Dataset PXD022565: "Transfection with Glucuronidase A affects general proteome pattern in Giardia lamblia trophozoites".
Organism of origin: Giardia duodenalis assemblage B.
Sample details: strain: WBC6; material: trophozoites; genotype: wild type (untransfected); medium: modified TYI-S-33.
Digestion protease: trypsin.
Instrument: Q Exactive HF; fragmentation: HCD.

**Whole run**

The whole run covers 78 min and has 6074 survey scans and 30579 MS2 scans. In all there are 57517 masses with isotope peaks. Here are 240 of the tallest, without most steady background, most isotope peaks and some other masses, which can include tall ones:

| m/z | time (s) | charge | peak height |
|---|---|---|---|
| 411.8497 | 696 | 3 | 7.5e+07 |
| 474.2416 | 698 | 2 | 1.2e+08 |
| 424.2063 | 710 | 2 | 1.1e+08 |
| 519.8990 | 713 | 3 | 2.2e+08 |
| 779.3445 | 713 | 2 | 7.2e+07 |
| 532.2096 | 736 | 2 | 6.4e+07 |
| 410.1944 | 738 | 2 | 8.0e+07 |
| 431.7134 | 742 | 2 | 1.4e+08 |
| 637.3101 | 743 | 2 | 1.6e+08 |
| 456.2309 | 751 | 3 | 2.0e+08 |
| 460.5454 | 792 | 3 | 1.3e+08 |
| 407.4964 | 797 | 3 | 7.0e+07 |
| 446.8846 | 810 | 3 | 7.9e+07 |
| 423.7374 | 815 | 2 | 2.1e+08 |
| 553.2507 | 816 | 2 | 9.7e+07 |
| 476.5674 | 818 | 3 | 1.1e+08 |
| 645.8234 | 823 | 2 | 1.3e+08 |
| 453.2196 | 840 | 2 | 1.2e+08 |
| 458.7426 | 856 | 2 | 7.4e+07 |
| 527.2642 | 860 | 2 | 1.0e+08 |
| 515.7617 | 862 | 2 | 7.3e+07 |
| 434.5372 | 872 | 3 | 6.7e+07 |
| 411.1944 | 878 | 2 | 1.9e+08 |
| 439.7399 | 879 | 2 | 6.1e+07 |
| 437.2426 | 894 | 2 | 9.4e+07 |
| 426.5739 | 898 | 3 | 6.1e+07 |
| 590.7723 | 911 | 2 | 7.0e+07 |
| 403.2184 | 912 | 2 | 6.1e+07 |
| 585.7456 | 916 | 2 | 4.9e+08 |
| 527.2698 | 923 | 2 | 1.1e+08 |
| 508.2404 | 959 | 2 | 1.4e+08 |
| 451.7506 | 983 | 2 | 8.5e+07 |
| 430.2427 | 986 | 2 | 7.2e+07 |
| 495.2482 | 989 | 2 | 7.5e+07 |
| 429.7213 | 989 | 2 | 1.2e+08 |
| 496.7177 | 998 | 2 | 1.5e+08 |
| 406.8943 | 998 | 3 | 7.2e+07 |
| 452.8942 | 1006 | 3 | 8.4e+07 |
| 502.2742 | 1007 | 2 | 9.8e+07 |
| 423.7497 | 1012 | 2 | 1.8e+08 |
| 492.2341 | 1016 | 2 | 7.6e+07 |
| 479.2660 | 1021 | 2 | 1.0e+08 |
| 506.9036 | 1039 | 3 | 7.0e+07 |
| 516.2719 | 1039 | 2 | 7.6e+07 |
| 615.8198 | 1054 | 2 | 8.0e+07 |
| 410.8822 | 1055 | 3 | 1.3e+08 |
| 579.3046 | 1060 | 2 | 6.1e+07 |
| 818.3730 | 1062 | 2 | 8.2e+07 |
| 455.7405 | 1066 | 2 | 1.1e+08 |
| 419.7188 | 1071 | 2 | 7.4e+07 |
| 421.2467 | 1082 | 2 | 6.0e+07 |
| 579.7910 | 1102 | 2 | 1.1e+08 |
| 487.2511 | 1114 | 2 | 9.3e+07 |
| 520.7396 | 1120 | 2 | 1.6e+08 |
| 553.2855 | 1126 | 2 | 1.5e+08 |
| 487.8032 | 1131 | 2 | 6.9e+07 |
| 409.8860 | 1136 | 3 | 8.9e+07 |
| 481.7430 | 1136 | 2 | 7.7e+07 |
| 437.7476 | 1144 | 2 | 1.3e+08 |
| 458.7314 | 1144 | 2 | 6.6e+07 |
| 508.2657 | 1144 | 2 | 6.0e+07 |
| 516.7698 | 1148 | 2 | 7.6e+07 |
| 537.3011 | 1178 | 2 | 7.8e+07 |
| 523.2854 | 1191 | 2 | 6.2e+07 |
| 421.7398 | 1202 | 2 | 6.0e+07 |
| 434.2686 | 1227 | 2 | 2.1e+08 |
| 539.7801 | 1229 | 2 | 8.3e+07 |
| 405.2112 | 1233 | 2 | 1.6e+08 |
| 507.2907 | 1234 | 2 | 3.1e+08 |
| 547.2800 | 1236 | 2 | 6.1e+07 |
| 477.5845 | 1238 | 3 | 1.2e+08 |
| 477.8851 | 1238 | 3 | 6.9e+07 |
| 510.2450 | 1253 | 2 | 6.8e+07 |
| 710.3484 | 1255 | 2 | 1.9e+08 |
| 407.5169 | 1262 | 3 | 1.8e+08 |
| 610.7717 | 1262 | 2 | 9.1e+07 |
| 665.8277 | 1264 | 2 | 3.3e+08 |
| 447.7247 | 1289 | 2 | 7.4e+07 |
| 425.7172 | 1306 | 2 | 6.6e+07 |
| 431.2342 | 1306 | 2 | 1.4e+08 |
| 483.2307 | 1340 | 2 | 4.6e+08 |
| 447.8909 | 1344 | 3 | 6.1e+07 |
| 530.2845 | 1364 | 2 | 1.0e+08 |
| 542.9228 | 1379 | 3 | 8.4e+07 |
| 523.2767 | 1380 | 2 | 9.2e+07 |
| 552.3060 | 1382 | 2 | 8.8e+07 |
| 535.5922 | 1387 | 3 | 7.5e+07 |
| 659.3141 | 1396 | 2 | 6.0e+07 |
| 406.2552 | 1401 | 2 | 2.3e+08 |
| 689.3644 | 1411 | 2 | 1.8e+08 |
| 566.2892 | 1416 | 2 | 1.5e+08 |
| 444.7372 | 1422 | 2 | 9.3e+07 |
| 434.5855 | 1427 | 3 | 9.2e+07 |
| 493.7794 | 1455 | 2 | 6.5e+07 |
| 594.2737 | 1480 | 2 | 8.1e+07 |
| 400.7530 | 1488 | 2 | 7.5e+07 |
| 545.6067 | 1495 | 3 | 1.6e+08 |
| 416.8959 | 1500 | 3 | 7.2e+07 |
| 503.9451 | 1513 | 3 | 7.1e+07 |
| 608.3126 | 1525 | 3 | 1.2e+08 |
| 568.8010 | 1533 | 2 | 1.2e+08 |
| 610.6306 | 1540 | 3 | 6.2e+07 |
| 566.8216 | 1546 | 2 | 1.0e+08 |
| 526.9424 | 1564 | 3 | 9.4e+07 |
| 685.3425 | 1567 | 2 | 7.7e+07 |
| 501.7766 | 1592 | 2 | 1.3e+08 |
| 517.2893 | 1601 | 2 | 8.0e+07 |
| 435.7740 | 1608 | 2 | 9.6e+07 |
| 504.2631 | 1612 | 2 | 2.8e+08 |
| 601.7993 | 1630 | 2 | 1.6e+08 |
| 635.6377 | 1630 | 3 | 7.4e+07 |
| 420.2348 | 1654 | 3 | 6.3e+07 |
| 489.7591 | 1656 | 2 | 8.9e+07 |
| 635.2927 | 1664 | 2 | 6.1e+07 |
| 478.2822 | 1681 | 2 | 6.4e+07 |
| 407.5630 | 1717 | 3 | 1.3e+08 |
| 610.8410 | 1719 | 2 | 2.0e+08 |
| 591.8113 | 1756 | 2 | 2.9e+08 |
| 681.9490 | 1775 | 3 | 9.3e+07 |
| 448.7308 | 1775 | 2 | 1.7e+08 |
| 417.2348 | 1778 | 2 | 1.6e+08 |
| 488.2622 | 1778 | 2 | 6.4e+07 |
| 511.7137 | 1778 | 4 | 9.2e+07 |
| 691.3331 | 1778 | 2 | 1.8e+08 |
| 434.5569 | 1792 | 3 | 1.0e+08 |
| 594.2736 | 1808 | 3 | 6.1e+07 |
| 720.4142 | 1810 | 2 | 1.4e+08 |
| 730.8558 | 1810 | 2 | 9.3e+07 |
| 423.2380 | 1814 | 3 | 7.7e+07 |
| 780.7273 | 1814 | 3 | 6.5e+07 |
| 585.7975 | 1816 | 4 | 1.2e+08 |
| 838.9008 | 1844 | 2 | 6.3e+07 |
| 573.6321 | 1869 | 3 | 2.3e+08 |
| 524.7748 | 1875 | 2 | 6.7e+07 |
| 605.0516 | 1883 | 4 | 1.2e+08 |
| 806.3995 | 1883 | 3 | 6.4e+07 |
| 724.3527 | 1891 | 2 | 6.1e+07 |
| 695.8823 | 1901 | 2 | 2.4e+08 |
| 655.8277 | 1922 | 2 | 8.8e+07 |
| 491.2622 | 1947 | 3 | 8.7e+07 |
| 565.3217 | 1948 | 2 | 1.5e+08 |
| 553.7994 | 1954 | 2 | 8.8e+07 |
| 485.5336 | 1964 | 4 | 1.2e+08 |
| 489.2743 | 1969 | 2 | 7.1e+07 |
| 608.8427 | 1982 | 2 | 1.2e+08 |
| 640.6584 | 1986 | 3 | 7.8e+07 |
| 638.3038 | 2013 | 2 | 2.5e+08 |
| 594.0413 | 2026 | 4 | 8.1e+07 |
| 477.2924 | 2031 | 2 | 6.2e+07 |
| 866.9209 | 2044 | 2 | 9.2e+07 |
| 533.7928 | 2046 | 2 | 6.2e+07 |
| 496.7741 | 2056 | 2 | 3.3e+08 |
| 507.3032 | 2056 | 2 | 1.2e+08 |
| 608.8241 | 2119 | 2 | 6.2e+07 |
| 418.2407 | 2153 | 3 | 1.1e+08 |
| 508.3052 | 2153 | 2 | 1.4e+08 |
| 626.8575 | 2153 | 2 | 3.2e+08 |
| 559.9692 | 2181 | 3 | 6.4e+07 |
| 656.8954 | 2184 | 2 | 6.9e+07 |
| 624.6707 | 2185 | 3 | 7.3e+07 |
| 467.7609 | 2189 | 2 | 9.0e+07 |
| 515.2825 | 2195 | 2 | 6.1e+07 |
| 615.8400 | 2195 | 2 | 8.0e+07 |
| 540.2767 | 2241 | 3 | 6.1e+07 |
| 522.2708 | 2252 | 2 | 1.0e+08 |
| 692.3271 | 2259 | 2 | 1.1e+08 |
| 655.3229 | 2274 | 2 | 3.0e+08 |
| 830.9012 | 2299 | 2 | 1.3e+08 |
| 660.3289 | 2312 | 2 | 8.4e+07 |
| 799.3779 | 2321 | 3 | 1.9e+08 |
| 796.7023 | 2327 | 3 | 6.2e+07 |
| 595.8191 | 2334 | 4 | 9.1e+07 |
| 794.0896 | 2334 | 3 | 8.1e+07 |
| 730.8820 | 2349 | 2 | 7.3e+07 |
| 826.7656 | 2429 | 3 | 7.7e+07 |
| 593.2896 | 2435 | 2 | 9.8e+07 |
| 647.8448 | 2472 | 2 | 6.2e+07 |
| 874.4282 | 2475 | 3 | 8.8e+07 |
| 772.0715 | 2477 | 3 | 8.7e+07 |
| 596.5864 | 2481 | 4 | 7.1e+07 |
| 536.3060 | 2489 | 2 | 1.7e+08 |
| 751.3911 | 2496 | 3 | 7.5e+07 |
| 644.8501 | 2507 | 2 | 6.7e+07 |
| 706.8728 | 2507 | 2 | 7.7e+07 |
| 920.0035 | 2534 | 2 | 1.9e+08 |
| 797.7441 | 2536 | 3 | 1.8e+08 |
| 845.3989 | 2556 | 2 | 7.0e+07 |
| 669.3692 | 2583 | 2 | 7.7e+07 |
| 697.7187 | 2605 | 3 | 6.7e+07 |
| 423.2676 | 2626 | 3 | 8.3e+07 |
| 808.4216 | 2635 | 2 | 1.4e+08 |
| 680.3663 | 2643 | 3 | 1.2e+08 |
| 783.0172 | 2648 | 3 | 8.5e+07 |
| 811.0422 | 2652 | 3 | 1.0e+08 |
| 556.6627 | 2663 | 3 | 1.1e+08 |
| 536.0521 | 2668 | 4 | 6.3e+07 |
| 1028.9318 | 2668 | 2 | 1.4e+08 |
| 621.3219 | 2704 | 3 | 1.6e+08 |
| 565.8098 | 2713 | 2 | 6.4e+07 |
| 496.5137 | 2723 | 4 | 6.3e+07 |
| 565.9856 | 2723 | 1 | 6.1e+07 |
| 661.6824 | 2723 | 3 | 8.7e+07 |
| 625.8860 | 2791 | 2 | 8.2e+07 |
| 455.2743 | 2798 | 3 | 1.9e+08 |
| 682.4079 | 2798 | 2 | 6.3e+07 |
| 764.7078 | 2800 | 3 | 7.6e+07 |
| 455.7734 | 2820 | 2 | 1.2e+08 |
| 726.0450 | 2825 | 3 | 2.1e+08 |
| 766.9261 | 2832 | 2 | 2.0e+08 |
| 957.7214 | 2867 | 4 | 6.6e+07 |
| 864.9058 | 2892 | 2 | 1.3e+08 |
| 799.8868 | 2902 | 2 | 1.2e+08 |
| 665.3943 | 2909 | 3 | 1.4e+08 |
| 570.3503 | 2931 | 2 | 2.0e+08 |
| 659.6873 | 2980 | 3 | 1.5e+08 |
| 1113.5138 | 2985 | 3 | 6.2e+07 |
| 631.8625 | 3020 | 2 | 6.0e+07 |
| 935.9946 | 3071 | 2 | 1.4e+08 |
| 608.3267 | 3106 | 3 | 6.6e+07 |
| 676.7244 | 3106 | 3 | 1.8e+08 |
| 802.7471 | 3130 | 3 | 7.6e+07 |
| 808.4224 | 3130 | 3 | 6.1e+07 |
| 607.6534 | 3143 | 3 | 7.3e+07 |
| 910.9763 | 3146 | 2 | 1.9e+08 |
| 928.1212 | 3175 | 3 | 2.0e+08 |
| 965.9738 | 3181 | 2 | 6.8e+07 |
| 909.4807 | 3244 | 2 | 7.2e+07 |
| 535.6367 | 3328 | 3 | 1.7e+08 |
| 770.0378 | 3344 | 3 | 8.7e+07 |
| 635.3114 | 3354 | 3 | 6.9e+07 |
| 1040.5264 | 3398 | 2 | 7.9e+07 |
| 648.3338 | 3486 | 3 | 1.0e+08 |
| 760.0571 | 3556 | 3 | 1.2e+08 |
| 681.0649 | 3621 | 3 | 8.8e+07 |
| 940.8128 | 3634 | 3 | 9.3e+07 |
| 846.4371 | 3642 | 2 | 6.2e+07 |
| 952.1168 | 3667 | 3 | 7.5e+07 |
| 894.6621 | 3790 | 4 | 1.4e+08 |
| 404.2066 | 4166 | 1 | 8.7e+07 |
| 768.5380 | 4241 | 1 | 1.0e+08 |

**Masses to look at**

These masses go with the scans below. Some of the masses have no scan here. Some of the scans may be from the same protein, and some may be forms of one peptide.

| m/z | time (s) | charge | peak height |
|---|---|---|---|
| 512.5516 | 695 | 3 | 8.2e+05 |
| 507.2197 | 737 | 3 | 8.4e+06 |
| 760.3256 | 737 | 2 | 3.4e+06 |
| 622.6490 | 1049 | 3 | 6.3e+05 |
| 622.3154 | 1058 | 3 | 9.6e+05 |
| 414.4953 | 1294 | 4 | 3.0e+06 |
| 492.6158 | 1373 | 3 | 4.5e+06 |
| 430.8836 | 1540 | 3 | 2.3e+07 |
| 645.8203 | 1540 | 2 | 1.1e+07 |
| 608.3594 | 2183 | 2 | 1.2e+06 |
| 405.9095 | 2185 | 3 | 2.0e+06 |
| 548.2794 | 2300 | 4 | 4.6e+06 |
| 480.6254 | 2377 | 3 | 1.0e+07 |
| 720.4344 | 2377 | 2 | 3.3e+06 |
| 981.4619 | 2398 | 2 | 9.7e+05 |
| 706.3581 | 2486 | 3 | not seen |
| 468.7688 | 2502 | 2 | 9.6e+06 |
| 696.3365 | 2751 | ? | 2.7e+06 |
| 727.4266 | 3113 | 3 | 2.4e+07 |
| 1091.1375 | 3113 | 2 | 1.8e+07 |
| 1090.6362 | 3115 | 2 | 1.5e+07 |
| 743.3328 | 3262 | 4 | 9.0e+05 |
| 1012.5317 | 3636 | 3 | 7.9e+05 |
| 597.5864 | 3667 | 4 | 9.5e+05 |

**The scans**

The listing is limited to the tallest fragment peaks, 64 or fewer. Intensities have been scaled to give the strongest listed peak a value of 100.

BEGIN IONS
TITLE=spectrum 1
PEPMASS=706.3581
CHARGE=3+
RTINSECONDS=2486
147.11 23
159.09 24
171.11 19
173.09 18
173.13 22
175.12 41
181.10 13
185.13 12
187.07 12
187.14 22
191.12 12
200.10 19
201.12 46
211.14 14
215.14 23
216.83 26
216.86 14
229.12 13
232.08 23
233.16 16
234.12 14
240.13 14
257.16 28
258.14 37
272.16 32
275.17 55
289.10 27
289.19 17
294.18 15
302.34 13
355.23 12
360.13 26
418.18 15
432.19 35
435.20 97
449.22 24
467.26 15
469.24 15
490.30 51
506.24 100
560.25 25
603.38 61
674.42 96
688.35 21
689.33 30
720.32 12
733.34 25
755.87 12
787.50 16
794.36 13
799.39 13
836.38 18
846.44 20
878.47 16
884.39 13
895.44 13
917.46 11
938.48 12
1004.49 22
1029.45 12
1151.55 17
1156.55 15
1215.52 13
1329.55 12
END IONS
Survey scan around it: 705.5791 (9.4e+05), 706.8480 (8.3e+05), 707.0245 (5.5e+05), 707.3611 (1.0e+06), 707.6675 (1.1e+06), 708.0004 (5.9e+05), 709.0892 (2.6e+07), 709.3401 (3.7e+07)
Peaks accounted for:
- y1, 175.12
- b3, 200.10
- b6-H2O, 467.26
- y4, 490.30
- y5, 603.38
- y6, 674.42
- y7, 787.50
- b11, 1029.45
- b13, 1215.52
- b14, 1329.55
Matches:
- AGAATLDQADDADNLAITTLR with an M+1 precursor: 90%

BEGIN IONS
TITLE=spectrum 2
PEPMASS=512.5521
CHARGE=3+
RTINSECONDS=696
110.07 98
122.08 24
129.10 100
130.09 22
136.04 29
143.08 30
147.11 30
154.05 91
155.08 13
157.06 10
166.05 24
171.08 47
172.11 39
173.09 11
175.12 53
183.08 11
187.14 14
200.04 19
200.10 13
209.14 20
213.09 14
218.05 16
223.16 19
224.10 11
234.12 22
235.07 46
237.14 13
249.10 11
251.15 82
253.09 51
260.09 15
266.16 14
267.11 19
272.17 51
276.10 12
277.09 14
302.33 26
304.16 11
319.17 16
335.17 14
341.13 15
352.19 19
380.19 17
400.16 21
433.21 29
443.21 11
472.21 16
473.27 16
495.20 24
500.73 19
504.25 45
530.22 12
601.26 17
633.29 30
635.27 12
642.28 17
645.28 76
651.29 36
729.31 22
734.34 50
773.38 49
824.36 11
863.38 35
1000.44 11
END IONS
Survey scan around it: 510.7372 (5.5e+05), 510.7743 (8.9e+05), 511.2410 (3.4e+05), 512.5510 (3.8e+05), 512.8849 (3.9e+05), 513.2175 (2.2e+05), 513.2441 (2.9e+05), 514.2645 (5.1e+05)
Peaks accounted for:
- imm. H, 110.07
- b2-CH4SO, 171.08
- y1, 175.12
- b2, 235.07
- y3, 319.17
- y4, 433.21
- y9(2+), 500.73
- y5, 504.25
- y6, 633.29
- y12-H2O(2+), 642.28
- y12(2+), 651.29
- y7, 734.34
- y8, 863.38
- y9, 1000.44
Matches:
- SM[Oxidation]ATEHETEANGSR: 99%

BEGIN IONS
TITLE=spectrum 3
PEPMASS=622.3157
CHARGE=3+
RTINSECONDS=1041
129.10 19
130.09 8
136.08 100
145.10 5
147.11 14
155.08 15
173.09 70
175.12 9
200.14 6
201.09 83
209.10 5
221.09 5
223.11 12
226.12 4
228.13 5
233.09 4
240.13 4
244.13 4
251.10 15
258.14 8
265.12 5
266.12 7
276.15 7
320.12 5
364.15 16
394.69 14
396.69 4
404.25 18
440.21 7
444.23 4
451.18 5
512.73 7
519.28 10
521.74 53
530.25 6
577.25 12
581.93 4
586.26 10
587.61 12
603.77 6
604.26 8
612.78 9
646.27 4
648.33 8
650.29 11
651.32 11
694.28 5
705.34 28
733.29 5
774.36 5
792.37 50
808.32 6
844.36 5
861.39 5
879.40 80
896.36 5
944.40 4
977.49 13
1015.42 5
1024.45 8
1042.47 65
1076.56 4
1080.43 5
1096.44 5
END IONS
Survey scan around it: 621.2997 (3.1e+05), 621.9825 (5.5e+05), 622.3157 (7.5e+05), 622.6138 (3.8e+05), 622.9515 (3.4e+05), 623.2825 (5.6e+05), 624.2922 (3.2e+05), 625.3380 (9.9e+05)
Peaks accounted for:
- y1-H2O, 129.10
- y1-NH3, 130.09
- y1, 147.11
- y2-NH3, 258.14
- b2, 266.12
- b7(2+), 394.69
- b8(2+), 444.23
- y6, 648.33
- b6, 651.32
- y9, 977.49
- y10, 1076.56
Matches:
- HQSVAQHVTEVSSQAQK with an M+1 precursor: 80%

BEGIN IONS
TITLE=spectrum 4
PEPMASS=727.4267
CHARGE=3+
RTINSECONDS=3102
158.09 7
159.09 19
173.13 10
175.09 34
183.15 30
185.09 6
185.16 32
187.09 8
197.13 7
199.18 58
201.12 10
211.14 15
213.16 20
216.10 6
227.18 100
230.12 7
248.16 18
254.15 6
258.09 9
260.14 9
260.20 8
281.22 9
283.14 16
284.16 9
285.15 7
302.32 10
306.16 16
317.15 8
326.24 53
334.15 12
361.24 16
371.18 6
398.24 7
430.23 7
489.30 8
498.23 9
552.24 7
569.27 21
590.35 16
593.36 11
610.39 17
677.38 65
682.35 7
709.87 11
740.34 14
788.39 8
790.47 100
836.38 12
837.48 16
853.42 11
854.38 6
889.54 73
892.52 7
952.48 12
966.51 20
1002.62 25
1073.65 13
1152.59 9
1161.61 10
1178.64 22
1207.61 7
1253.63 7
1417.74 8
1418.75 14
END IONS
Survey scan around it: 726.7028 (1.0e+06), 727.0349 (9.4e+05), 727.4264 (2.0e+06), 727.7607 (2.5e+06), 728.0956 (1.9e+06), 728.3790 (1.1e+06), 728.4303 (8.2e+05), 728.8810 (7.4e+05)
Peaks accounted for:
- internal LS-CO, 173.13
- internal LV-CO, 185.16
- a2, 199.18
- internal LS, 201.12
- internal LV, 213.16
- internal NT, 216.10
- b2, 227.18
- internal TQ, 230.12
- y2, 248.16
- internal NPA, 283.14
- internal IGN, 285.15
- internal STQ, 317.15
- b3, 326.24
- y3, 361.24
- internal LSTQ, 430.23
- y4, 489.30
- internal PANTN, 498.23
- internal PANTNA, 569.27
- y5, 590.35
- b6-NH3, 593.36
- b6, 610.39
- y6, 677.38
- y7, 790.47
- y8, 889.54
- b9, 892.52
- y9, 1002.62
- y10, 1073.65
- b12-NH3, 1161.61
- b12, 1178.64
Matches:
- ILVIGNPANTNALVLSTQLTK: 99%

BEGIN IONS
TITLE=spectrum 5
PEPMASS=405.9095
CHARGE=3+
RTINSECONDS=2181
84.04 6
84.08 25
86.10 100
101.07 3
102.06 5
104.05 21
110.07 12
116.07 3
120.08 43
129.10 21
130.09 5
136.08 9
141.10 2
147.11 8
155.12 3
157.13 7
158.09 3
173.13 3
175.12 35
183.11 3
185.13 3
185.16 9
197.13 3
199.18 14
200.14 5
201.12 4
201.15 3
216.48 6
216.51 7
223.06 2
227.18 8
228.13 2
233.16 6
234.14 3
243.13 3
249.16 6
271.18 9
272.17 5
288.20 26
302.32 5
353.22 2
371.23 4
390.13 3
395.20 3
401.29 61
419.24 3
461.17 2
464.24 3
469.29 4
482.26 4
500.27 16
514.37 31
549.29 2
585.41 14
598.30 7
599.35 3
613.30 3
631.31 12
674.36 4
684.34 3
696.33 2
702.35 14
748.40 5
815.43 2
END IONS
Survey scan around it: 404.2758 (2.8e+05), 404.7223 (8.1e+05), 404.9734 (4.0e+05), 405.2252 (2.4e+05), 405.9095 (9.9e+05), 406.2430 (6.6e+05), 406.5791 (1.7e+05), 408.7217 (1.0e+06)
Peaks accounted for:
- imm. E-H2O, 84.04
- imm. K-NH3, 84.08
- imm. L/I, 86.10
- imm. E, 102.06
- imm. M, 104.05
- internal AI-CO, 157.13
- y1-NH3, 158.09
- y1, 175.12
- internal AI, 185.13
- internal II-CO, 199.18
- y3(2+), 201.15
- internal II, 227.18
- internal LE, 243.13
- y2-NH3, 271.18
- y2, 288.20
- b3-H2O, 353.22
- y3, 401.29
- internal EEMA, 461.17
- b4-H2O, 482.26
- b4, 500.27
- y4, 514.37
- y5, 585.41
- b5-H2O, 613.30
- b5, 631.31
- a6, 674.36
- b6-H2O, 684.34
- b6, 702.35
- b7, 815.43
Matches:
- KLEEMAIIIR: 99%

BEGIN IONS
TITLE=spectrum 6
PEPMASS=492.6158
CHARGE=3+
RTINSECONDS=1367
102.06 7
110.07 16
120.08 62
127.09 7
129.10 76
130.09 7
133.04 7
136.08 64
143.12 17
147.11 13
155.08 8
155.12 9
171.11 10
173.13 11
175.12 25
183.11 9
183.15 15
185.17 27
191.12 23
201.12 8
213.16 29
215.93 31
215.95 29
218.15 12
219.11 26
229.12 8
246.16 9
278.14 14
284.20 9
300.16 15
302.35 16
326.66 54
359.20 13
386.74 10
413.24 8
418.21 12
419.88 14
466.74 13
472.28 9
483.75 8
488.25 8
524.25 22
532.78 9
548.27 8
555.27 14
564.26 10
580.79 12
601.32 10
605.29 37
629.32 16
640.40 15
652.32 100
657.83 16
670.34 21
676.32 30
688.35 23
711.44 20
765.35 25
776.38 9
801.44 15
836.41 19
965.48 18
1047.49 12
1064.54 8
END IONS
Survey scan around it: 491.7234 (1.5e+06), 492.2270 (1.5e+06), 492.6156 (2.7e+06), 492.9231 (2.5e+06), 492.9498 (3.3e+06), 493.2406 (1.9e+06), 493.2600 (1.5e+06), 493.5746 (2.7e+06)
Peaks accounted for:
- imm. E, 102.06
- imm. H, 110.07
- y1, 175.12
- b2-NH3, 183.11
- y4(2+), 278.14
- internal AVI, 284.20
- internal VEA, 300.16
- y5(2+), 326.66
- internal IVEA, 413.24
- y3, 418.21
- y9(2+), 532.78
- y4, 555.27
- b6, 640.40
- y5, 652.32
- b7, 711.44
- y8, 965.48
- y9, 1064.54
Matches:
- KAVIVEALPHNER: 99%
Probably mixed in: YGPIDGVC[Carbamidomethyl]KEPSR, 3+, precursor 493.24. Ions: y3 359.20, y4 488.25, y6 776.38, y9 1047.49

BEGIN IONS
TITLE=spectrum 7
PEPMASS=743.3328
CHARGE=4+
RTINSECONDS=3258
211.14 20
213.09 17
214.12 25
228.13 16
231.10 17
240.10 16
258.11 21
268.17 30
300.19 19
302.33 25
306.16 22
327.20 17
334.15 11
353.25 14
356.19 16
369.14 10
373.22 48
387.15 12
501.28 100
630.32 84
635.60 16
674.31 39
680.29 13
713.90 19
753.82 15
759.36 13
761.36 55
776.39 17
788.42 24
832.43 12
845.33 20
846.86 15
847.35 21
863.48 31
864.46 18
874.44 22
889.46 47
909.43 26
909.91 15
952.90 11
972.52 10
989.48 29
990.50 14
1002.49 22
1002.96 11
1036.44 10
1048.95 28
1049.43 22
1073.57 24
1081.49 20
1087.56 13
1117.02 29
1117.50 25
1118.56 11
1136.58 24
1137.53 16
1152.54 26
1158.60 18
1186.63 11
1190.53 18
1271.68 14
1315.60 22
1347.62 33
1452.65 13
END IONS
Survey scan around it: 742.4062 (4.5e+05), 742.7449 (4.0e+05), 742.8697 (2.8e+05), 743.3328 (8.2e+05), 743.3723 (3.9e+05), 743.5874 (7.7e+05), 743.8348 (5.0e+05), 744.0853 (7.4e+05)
Peaks accounted for:
- internal TE-H2O, 213.09
- y4-NH3(2+), 214.12
- internal TE, 231.10
- b3-H2O, 258.11
- internal WF-CO, 306.16
- internal WF, 334.15
- y3-NH3, 356.19
- y3, 373.22
- b4-H2O, 387.15
- y5, 501.28
- y6, 630.32
- y7, 761.36
- y8, 874.44
- y15(2+), 909.43
- b15(2+), 909.91
- y9, 989.48
- b17(2+), 1048.95
- y18(2+), 1081.49
- y19(2+), 1117.02
- y10, 1152.54
- y20(2+), 1190.53
- y11, 1315.60
- y12, 1452.65
Matches:
- SSTEWFASAWHDIHYYDIMEGAPTR: 99%

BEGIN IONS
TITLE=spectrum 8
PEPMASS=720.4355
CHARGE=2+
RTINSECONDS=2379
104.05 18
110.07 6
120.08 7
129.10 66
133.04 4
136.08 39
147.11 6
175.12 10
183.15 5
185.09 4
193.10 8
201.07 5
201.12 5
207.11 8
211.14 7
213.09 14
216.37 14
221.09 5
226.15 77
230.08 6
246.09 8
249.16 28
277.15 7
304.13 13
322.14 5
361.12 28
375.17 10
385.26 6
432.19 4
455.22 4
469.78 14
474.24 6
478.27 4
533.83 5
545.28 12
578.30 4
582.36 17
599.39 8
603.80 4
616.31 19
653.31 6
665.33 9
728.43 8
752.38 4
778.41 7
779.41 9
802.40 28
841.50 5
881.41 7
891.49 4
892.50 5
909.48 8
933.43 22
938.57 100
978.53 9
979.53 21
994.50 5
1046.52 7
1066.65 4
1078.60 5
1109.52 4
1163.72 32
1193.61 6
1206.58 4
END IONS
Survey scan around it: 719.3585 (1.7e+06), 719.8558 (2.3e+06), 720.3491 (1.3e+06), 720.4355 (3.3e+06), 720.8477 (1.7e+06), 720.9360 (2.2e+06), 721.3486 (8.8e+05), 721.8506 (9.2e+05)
Peaks accounted for:
- imm. Y, 136.08
- y1, 175.12
- a2, 249.16
- b2, 277.15
- y3, 385.26
- y8(2+), 469.78
- y9(2+), 533.83
- y10(2+), 582.36
- y5, 599.39
- y6, 728.43
- y7, 841.50
- y8, 938.57
- y9, 1066.65
- y10, 1163.72
Matches:
- YLPKPLETIPIR: 99%
Probably mixed in: AYPDIEVFC[Carbamidomethyl]AQK, 2+, precursor 720.84. Ions: y1 147.11, y5 653.31, y6 752.38, y8 994.50, y10 1206.58

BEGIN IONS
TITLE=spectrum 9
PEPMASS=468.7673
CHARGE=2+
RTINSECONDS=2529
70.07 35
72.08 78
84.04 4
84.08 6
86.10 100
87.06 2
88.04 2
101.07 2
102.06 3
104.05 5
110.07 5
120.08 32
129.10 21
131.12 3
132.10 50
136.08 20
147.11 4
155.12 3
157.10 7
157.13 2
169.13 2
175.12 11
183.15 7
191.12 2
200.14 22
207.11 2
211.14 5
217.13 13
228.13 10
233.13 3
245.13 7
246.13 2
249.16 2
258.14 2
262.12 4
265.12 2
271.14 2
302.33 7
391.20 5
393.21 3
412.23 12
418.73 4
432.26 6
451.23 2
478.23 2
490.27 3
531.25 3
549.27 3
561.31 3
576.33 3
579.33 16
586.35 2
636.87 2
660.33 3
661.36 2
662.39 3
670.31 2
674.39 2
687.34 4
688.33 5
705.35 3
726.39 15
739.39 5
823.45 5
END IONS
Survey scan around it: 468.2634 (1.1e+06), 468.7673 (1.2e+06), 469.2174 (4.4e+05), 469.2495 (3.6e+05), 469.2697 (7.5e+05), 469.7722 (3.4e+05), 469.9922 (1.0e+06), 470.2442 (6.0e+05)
Peaks accounted for:
- imm. P, 70.07
- imm. V, 72.08
- imm. L/I, 86.10
- imm. F, 120.08
- y1, 175.12
- a2, 183.15
- b2, 211.14
- internal PF-CO, 217.13
- internal PF, 245.13
- internal SVA, 258.14
- y7(2+), 412.23
- y4, 432.26
- y5-H2O, 561.31
- y5, 579.33
- y6, 726.39
- y7, 823.45
Matches:
- LPFFSVAR: 98%

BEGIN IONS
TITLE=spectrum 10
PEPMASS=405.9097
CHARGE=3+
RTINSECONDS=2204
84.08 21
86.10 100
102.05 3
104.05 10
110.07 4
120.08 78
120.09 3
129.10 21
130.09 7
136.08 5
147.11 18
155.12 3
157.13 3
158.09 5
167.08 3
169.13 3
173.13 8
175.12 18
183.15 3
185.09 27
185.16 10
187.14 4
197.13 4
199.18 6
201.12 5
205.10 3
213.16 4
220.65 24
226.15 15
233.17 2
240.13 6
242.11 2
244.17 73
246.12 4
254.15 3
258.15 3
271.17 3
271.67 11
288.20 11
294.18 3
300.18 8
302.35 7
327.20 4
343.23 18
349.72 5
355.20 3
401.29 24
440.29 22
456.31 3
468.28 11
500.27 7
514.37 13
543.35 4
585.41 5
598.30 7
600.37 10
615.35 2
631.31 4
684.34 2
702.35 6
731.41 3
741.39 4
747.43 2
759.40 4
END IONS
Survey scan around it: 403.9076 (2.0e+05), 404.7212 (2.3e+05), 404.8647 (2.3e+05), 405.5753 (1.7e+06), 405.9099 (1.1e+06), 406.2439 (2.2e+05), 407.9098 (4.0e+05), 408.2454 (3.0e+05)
Same precursor as scan 5 and at about the same time. Recurring here: scan 5's b4, b5, b6, y1, y2, y3, y4 and y5.
Peaks accounted for:
- imm. K-NH3, 84.08
- imm. L/I, 86.10
- imm. E, 102.05
- imm. M, 104.05
- y1-NH3, 158.09
- y1, 175.12
- y2-NH3, 271.17
- y2, 288.20
- a3, 343.23
- y3, 401.29
- b4, 500.27
- y4, 514.37
- y5, 585.41
- b5, 631.31
- b6-H2O, 684.34
- b6, 702.35
Matches:
- KLEEMAIIIR: 98%

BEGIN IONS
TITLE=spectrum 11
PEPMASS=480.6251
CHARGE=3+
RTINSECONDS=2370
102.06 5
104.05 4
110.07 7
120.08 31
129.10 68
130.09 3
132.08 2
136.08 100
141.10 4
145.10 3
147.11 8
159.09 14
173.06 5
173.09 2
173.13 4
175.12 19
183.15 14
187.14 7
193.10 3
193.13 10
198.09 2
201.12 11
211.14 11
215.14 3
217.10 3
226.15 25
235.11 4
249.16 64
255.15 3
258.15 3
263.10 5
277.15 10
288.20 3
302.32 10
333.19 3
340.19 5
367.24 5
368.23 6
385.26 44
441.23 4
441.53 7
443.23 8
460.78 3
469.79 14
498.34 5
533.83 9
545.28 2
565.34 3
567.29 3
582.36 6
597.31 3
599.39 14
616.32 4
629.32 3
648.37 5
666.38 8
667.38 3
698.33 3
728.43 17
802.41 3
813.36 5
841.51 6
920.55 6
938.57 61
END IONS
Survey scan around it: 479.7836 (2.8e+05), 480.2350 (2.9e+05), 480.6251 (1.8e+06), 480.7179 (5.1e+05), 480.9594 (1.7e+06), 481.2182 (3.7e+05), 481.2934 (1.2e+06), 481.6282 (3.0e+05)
The same neutral mass as scan 8, at another charge and at about the same time. Recurring here: scan 8's y3, y5, y6, y7, y8, y8(2+), y9(2+) and y10(2+).
Peaks accounted for:
- imm. E, 102.06
- imm. Y, 136.08
- y1, 175.12
- internal LP-CO, 183.15
- internal TI-CO, 187.14
- y3(2+), 193.13
- internal LP, 211.14
- internal TI, 215.14
- internal PK, 226.15
- a2, 249.16
- b2, 277.15
- y2, 288.20
- internal PLE, 340.19
- y3-NH3, 368.23
- y3, 385.26
- internal PLET, 441.23
- y8-H2O(2+), 460.78
- y8(2+), 469.79
- y4, 498.34
- y9(2+), 533.83
- internal PKPLE, 565.34
- y10(2+), 582.36
- y5, 599.39
- internal PKPLET, 666.38
- y6, 728.43
- y7, 841.51
- y8-H2O, 920.55
- y8, 938.57
Matches:
- YLPKPLETIPIR: 99%

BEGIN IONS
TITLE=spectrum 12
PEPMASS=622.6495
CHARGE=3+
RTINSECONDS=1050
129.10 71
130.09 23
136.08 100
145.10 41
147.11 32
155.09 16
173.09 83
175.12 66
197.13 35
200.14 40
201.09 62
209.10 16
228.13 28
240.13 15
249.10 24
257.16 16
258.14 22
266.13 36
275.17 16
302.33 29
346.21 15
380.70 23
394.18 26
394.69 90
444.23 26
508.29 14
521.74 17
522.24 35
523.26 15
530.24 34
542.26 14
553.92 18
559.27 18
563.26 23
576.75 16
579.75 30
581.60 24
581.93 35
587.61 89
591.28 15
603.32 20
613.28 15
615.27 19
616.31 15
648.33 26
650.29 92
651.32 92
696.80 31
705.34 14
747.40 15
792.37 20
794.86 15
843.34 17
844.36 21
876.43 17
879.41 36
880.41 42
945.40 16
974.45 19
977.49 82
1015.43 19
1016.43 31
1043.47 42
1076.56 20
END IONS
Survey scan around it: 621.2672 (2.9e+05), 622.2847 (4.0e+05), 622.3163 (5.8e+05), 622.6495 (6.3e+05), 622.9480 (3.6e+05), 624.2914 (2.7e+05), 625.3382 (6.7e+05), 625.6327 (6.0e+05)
Peaks accounted for:
- y1-H2O, 129.10
- y1-NH3, 130.09
- y1, 147.11
- b2-NH3, 249.10
- y2-H2O, 257.16
- y2-NH3, 258.14
- b2, 266.13
- y2, 275.17
- y3, 346.21
- b7(2+), 394.69
- b8(2+), 444.23
- b5, 523.26
- b10(2+), 559.27
- p-NH3(3+), 616.31
- y6, 648.33
- b6, 651.32
- y7, 747.40
- y8, 876.43
- y9, 977.49
- y10, 1076.56
Matches:
- HQSVAQHVTEVSSQAQK with an M+2 precursor: 99%

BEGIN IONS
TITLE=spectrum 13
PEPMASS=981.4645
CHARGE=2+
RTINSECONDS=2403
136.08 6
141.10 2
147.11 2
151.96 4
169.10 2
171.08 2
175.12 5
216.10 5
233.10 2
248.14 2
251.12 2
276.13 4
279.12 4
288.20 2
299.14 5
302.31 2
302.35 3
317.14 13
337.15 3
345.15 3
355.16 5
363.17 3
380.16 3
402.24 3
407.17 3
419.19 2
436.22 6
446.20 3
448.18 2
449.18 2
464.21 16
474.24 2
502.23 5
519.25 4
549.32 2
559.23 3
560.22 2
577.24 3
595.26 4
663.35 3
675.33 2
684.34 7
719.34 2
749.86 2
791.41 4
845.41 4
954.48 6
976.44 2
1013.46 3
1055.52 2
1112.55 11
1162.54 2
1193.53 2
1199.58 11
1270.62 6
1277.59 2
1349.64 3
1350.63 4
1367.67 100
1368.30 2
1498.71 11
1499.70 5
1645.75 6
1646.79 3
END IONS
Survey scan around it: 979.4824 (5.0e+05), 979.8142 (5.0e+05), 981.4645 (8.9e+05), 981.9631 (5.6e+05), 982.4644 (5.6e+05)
Peaks accounted for:
- imm. Y, 136.08
- internal PA-CO, 141.10
- internal PA, 169.10
- b2-H2O, 171.08
- y1, 175.12
- internal SQ, 216.10
- internal QF-CO, 248.14
- internal FM-CO, 251.12
- internal QF, 276.13
- internal FM, 279.12
- y2, 288.20
- b3-H2O, 299.14
- b3, 317.14
- internal SQF-H2O, 345.15
- internal SQF, 363.17
- y3, 402.24
- internal QFM, 407.17
- a4, 436.22
- b4-H2O, 446.20
- b4, 464.21
- y4, 549.32
- b5-H2O, 577.24
- b5, 595.26
- y5, 663.35
- y12-H2O(2+), 675.33
- y12(2+), 684.34
- y13(2+), 749.86
- y6, 791.41
- y7, 954.48
- y8, 1055.52
- y9, 1112.55
- y10, 1199.58
- y11, 1270.62
- y12, 1367.67
- y13, 1498.71
Matches:
- TSQFMPASGTYQNFNIR: 99%

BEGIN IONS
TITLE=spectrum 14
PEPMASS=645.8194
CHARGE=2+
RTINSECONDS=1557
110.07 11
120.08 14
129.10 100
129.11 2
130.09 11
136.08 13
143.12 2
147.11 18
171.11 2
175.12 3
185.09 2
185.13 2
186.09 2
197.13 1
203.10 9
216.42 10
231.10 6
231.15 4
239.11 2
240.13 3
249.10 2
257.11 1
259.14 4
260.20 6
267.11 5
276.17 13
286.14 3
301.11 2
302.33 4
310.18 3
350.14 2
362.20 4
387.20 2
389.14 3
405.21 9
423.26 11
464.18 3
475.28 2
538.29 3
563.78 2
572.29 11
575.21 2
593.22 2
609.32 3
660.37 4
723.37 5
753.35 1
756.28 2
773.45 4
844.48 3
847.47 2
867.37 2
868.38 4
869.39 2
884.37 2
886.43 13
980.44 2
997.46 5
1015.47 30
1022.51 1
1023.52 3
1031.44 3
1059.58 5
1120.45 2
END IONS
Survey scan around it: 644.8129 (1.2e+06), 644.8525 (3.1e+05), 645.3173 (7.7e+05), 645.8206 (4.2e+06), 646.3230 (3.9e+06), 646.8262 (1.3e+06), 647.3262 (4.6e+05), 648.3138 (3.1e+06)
Peaks accounted for:
- imm. F, 120.08
- y1-H2O, 129.10
- y1-NH3, 130.09
- imm. Y, 136.08
- y1, 147.11
- internal NA, 186.09
- b2-NH3, 259.14
- y2, 260.20
- b2, 276.17
- internal NAD, 301.11
- internal ADY, 350.14
- b3-H2O, 387.20
- b3, 405.21
- y3, 423.26
- internal YNAD, 464.18
- y4, 538.29
- y9-NH3(2+), 563.78
- y9(2+), 572.29
- y5, 609.32
- y6, 723.37
- b6, 753.35
- b7, 868.38
- y7-NH3, 869.39
- y7, 886.43
- y8-H2O, 997.46
- y8, 1015.47
- b8, 1031.44
Matches:
- FKEYNADYLK: 99%

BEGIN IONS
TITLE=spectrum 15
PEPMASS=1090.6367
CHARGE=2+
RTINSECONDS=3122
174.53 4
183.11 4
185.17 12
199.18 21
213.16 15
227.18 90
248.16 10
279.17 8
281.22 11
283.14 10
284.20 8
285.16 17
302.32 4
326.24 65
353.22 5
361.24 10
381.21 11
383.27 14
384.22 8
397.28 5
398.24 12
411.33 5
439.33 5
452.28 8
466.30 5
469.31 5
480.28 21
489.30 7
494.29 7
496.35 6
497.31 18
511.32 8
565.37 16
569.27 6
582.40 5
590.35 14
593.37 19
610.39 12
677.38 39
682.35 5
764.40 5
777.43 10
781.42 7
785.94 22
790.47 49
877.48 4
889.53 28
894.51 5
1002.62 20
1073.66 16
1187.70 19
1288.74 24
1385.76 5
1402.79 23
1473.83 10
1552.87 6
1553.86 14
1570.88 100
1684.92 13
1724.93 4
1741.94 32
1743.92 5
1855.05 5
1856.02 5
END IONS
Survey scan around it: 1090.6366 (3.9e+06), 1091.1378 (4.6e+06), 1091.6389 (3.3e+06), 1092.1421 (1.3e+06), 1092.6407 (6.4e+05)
The same neutral mass as scan 4, in a different charge state and at about the same time. The peaks in common include that scan's y3, y4, y5, y6, y7, y8, y9 and y10.
Peaks accounted for:
- internal LV-CO, 185.17
- a2, 199.18
- internal LV, 213.16
- b2, 227.18
- y2, 248.16
- internal NPA, 283.14
- internal ALV, 284.20
- internal IGN, 285.16
- b3, 326.24
- y3, 361.24
- internal LVIG, 383.27
- internal VIGN, 384.22
- internal ALVL, 397.28
- internal NALV, 398.24
- a4, 411.33
- b4, 439.33
- y4, 489.30
- b5, 496.35
- internal PANTNA, 569.27
- a6, 582.40
- y5, 590.35
- b6-NH3, 593.37
- b6, 610.39
- y6, 677.38
- y15-NH3(2+), 777.43
- y15(2+), 785.94
- y7, 790.47
- y8, 889.53
- y9, 1002.62
- y10, 1073.66
- y11, 1187.70
- y12, 1288.74
- y13-NH3, 1385.76
- y13, 1402.79
- y14, 1473.83
- y15-H2O, 1552.87
- y15-NH3, 1553.86
- y15, 1570.88
- y16, 1684.92
- y17-NH3, 1724.93
- y17, 1741.94
Matches:
- ILVIGNPANTNALVLSTQLTK: 99%

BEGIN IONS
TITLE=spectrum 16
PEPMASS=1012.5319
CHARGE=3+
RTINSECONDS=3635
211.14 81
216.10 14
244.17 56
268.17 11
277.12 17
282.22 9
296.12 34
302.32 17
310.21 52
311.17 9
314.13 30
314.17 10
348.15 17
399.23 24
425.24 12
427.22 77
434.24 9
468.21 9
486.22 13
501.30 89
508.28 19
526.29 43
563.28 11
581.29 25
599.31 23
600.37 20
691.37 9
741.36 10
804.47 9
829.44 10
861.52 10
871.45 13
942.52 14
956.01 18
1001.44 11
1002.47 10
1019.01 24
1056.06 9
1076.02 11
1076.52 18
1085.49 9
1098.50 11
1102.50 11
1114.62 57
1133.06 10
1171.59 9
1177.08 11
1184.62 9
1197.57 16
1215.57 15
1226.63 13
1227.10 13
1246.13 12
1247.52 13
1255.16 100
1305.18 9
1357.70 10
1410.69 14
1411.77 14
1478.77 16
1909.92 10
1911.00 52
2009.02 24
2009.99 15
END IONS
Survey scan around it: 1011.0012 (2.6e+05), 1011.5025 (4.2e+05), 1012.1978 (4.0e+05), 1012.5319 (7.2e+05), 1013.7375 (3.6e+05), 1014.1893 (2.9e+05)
Peaks accounted for:
- internal VPA, 268.17
- b3-H2O, 296.12
- internal PIV, 310.21
- b3, 314.13
- b4, 427.22
- internal PATES, 486.22
- y5, 501.30
- b5-H2O, 508.28
- b5, 526.29
- internal PATESL, 599.31
- y6, 600.37
- y8, 829.44
- y9, 942.52
- y18(2+), 956.01
- y20(2+), 1056.06
- y24(2+), 1255.16
- y18, 1911.00
Matches:
- DTPIVPATESLPSAEDVKEILNDVPGLSK with an M+1 precursor: 90%

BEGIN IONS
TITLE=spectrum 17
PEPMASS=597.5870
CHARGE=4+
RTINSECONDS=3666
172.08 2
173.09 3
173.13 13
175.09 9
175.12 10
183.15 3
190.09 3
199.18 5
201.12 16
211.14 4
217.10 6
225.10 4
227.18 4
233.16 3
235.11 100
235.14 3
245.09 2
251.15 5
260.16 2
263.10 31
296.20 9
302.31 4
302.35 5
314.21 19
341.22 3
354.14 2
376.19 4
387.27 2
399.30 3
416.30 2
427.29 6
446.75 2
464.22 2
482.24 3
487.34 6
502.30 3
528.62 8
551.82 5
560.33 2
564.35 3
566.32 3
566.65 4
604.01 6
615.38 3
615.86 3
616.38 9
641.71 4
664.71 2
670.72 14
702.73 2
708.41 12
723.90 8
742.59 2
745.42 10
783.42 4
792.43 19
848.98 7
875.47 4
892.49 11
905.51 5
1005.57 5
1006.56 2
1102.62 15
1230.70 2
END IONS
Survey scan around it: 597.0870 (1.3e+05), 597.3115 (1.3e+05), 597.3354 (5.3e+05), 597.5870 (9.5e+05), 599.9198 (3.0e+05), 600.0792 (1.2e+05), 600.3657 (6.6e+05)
Peaks accounted for:
- internal LS-CO, 173.13
- y1, 175.12
- internal PL-CO, 183.15
- internal LL-CO, 199.18
- internal LS, 201.12
- internal PL, 211.14
- internal HS, 225.10
- internal LL, 227.18
- a2, 235.11
- b2-H2O, 245.09
- internal IH, 251.15
- b2, 263.10
- internal LSL-H2O, 296.20
- internal LSL, 314.21
- internal HSE, 354.14
- b3, 376.19
- y3, 416.30
- internal LSLL, 427.29
- y7(2+), 446.75
- internal HSEK, 482.24
- y4, 487.34
- y13(3+), 528.62
- y9(2+), 551.82
- y14(3+), 566.32
- y14(3+) 13C, 566.65
- y15(3+), 604.01
- y10(2+), 615.86
- y5, 616.38
- y16(3+), 641.71
- y17(3+), 670.72
- y18(3+), 708.41
- y12(2+), 723.90
- y6, 745.42
- y13-H2O(2+), 783.42
- y13(2+), 792.43
- y14(2+), 848.98
- y7-NH3, 875.47
- y7, 892.49
- y15(2+), 905.51
- y8, 1005.57
- y9, 1102.62
Matches:
- DFLSLLIHSEKPLFEEALKR with an M+2 precursor: 99%

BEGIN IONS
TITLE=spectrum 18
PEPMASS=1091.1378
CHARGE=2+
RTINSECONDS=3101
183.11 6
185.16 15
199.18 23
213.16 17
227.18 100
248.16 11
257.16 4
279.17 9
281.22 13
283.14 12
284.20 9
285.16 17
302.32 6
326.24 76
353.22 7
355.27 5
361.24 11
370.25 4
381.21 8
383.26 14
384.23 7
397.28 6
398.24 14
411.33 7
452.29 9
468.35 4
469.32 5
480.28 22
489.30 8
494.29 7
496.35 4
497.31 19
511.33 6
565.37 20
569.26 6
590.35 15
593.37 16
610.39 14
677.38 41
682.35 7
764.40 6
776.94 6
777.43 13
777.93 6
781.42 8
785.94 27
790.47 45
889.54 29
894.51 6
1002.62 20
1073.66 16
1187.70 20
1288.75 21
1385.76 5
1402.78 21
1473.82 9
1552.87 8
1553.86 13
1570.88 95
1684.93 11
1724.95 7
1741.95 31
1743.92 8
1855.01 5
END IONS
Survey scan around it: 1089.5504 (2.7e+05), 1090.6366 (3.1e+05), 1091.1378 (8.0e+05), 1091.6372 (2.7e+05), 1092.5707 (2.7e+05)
Peaks accounted for:
- internal LV-CO, 185.16
- a2, 199.18
- internal LV, 213.16
- b2, 227.18
- y2, 248.16
- internal NPA, 283.14
- internal ALV, 284.20
- internal IGN, 285.16
- b3, 326.24
- y3, 361.24
- internal LVIG, 383.26
- internal ALVL, 397.28
- internal NALV, 398.24
- a5, 468.35
- y4, 489.30
- b5, 496.35
- internal PANTNA, 569.26
- y5, 590.35
- b6-NH3, 593.37
- b6, 610.39
- y6, 677.38
- y15-H2O(2+), 776.94
- y15-NH3(2+), 777.43
- y15(2+), 785.94
- y7, 790.47
- y8, 889.54
- y9, 1002.62
- y10, 1073.66
- y11, 1187.70
- y12, 1288.75
- y13-NH3, 1385.76
- y13, 1402.78
- y14, 1473.82
- y15-H2O, 1552.87
- y15-NH3, 1553.86
- y15, 1570.88
- y16, 1684.93
- y17, 1741.95
Matches:
- ILVIGNPANTNALVLSTQLTK with an M+1 precursor: 99%

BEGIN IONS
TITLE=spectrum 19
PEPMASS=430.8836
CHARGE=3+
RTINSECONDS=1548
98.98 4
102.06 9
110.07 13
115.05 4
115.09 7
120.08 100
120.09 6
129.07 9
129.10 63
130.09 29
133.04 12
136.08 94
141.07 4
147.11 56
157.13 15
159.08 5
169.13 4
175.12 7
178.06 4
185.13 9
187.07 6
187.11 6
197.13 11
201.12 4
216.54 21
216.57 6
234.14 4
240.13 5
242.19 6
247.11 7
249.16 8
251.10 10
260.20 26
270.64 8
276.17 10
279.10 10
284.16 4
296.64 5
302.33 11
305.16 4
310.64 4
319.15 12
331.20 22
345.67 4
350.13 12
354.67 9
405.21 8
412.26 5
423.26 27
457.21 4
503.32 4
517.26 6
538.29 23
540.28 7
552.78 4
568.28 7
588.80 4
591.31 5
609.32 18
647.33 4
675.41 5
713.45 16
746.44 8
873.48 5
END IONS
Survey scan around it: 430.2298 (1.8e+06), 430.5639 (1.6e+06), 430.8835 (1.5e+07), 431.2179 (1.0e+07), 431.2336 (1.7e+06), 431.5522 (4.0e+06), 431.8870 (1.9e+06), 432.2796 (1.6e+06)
The same neutral mass as scan 14, at another charge and at about the same time. The peaks in common include that scan's b2, b3, y1, y2, y3, y4 and y5.
Peaks accounted for:
- imm. E, 102.06
- imm. F, 120.08
- y1-H2O, 129.10
- y1-NH3, 130.09
- imm. Y, 136.08
- y1, 147.11
- internal AD-CO, 159.08
- internal AD, 187.07
- y2-H2O, 242.19
- internal DY-CO, 251.10
- y2, 260.20
- b2, 276.17
- internal DY, 279.10
- internal ADY, 350.13
- b3, 405.21
- y3, 423.26
- y4, 538.29
- a4, 540.28
- b4, 568.28
- y5-H2O, 591.31
- y5, 609.32
Matches:
- FKEYNADYLK: 99%

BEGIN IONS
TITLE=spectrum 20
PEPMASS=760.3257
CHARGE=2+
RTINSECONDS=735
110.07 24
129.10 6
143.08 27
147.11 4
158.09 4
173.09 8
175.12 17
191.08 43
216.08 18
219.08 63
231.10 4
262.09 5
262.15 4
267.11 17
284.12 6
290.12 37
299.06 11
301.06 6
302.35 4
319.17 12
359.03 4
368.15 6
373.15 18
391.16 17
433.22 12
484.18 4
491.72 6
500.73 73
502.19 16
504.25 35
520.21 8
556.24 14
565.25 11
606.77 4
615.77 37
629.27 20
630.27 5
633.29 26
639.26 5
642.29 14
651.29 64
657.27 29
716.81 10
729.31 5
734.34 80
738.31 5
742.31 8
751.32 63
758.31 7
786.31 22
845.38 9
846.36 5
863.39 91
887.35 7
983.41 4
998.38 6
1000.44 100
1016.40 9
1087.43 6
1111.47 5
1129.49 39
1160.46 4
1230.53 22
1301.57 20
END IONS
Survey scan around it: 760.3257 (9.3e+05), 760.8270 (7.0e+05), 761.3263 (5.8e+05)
Against scan 2, the neutral mass is about 16.00 Da lighter. Shared peaks include that scan's y4, y5, y6, y7, y8, y9, y9(2+) and y12(2+). Shifted by that mass: that scan's b2 to 219.08.
Peaks accounted for:
- imm. H, 110.07
- y1-NH3, 158.09
- internal AT, 173.09
- y1, 175.12
- a2, 191.08
- b2, 219.08
- internal TE, 231.10
- y2, 262.15
- internal EH, 267.11
- b3, 290.12
- y3, 319.17
- internal TEH, 368.15
- b4-H2O, 373.15
- b4, 391.16
- y4, 433.22
- y9-H2O(2+), 491.72
- y9(2+), 500.73
- b5-H2O, 502.19
- y5, 504.25
- b5, 520.21
- y10-H2O(2+), 556.24
- y10(2+), 565.25
- y11-H2O(2+), 606.77
- y11(2+), 615.77
- a6, 629.27
- y6, 633.29
- b6-H2O, 639.26
- y12-H2O(2+), 642.29
- y12(2+), 651.29
- b6, 657.27
- y13(2+), 716.81
- y7, 734.34
- p-H2O(2+), 751.32
- a7, 758.31
- b7, 786.31
- y8-H2O, 845.38
- y8-NH3, 846.36
- y8, 863.39
- b8, 887.35
- y9-NH3, 983.41
- b9-H2O, 998.38
- y9, 1000.44
- b9, 1016.40
- b10, 1087.43
- y10-H2O, 1111.47
- y10, 1129.49
- y11, 1230.53
- y12, 1301.57
Matches:
- SMATEHETEANGSR: 99%

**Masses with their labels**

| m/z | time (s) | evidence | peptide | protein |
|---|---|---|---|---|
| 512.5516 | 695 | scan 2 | SM[Oxidation]ATEHETEANGSR | - |
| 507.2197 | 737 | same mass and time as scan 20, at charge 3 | SMATEHETEANGSR | - |
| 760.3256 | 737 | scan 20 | SMATEHETEANGSR | - |
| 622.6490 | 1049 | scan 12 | HQSVAQHVTEVSSQAQK with an M+2 precursor | - |
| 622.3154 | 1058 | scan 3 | HQSVAQHVTEVSSQAQK with an M+1 precursor (uncertain) | - |
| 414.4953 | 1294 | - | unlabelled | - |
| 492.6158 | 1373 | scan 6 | KAVIVEALPHNER | - |
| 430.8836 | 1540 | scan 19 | FKEYNADYLK | - |
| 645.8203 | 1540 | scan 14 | FKEYNADYLK | - |
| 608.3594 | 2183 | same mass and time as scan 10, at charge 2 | KLEEMAIIIR | Vacuolar protein sorting/targeting protein VPS26 (A0A132NMS1) |
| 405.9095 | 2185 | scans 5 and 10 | KLEEMAIIIR | Vacuolar protein sorting/targeting protein VPS26 (A0A132NMS1) |
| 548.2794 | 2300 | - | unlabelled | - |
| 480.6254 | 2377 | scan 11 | YLPKPLETIPIR | Vacuolar protein sorting/targeting protein VPS26 (A0A132NMS1) |
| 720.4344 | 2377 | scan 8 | YLPKPLETIPIR | Vacuolar protein sorting/targeting protein VPS26 (A0A132NMS1) |
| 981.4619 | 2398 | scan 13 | TSQFMPASGTYQNFNIR | - |
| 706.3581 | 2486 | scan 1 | AGAATLDQADDADNLAITTLR with an M+1 precursor | - |
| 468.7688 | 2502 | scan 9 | LPFFSVAR | Vacuolar protein sorting/targeting protein VPS26 (A0A132NMS1) |
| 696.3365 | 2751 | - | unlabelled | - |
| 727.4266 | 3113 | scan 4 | ILVIGNPANTNALVLSTQLTK | - |
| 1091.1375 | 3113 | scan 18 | ILVIGNPANTNALVLSTQLTK with an M+1 precursor | - |
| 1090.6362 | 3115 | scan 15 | ILVIGNPANTNALVLSTQLTK | - |
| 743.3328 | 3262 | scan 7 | SSTEWFASAWHDIHYYDIMEGAPTR | Vacuolar protein sorting/targeting protein VPS26 (A0A132NMS1) |
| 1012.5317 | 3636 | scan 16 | DTPIVPATESLPSAEDVKEILNDVPGLSK with an M+1 precursor | - |
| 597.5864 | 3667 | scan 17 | DFLSLLIHSEKPLFEEALKR with an M+2 precursor | - |

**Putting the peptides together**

- Scans 5, 7, 8, 9, 10 and 11: 4 peptides of Vacuolar protein sorting/targeting protein VPS26 (QR46_4649, A0A132NMS1). These scans cover residues 113-120, 183-194, 233-242 and 252-276 of its 539 residues.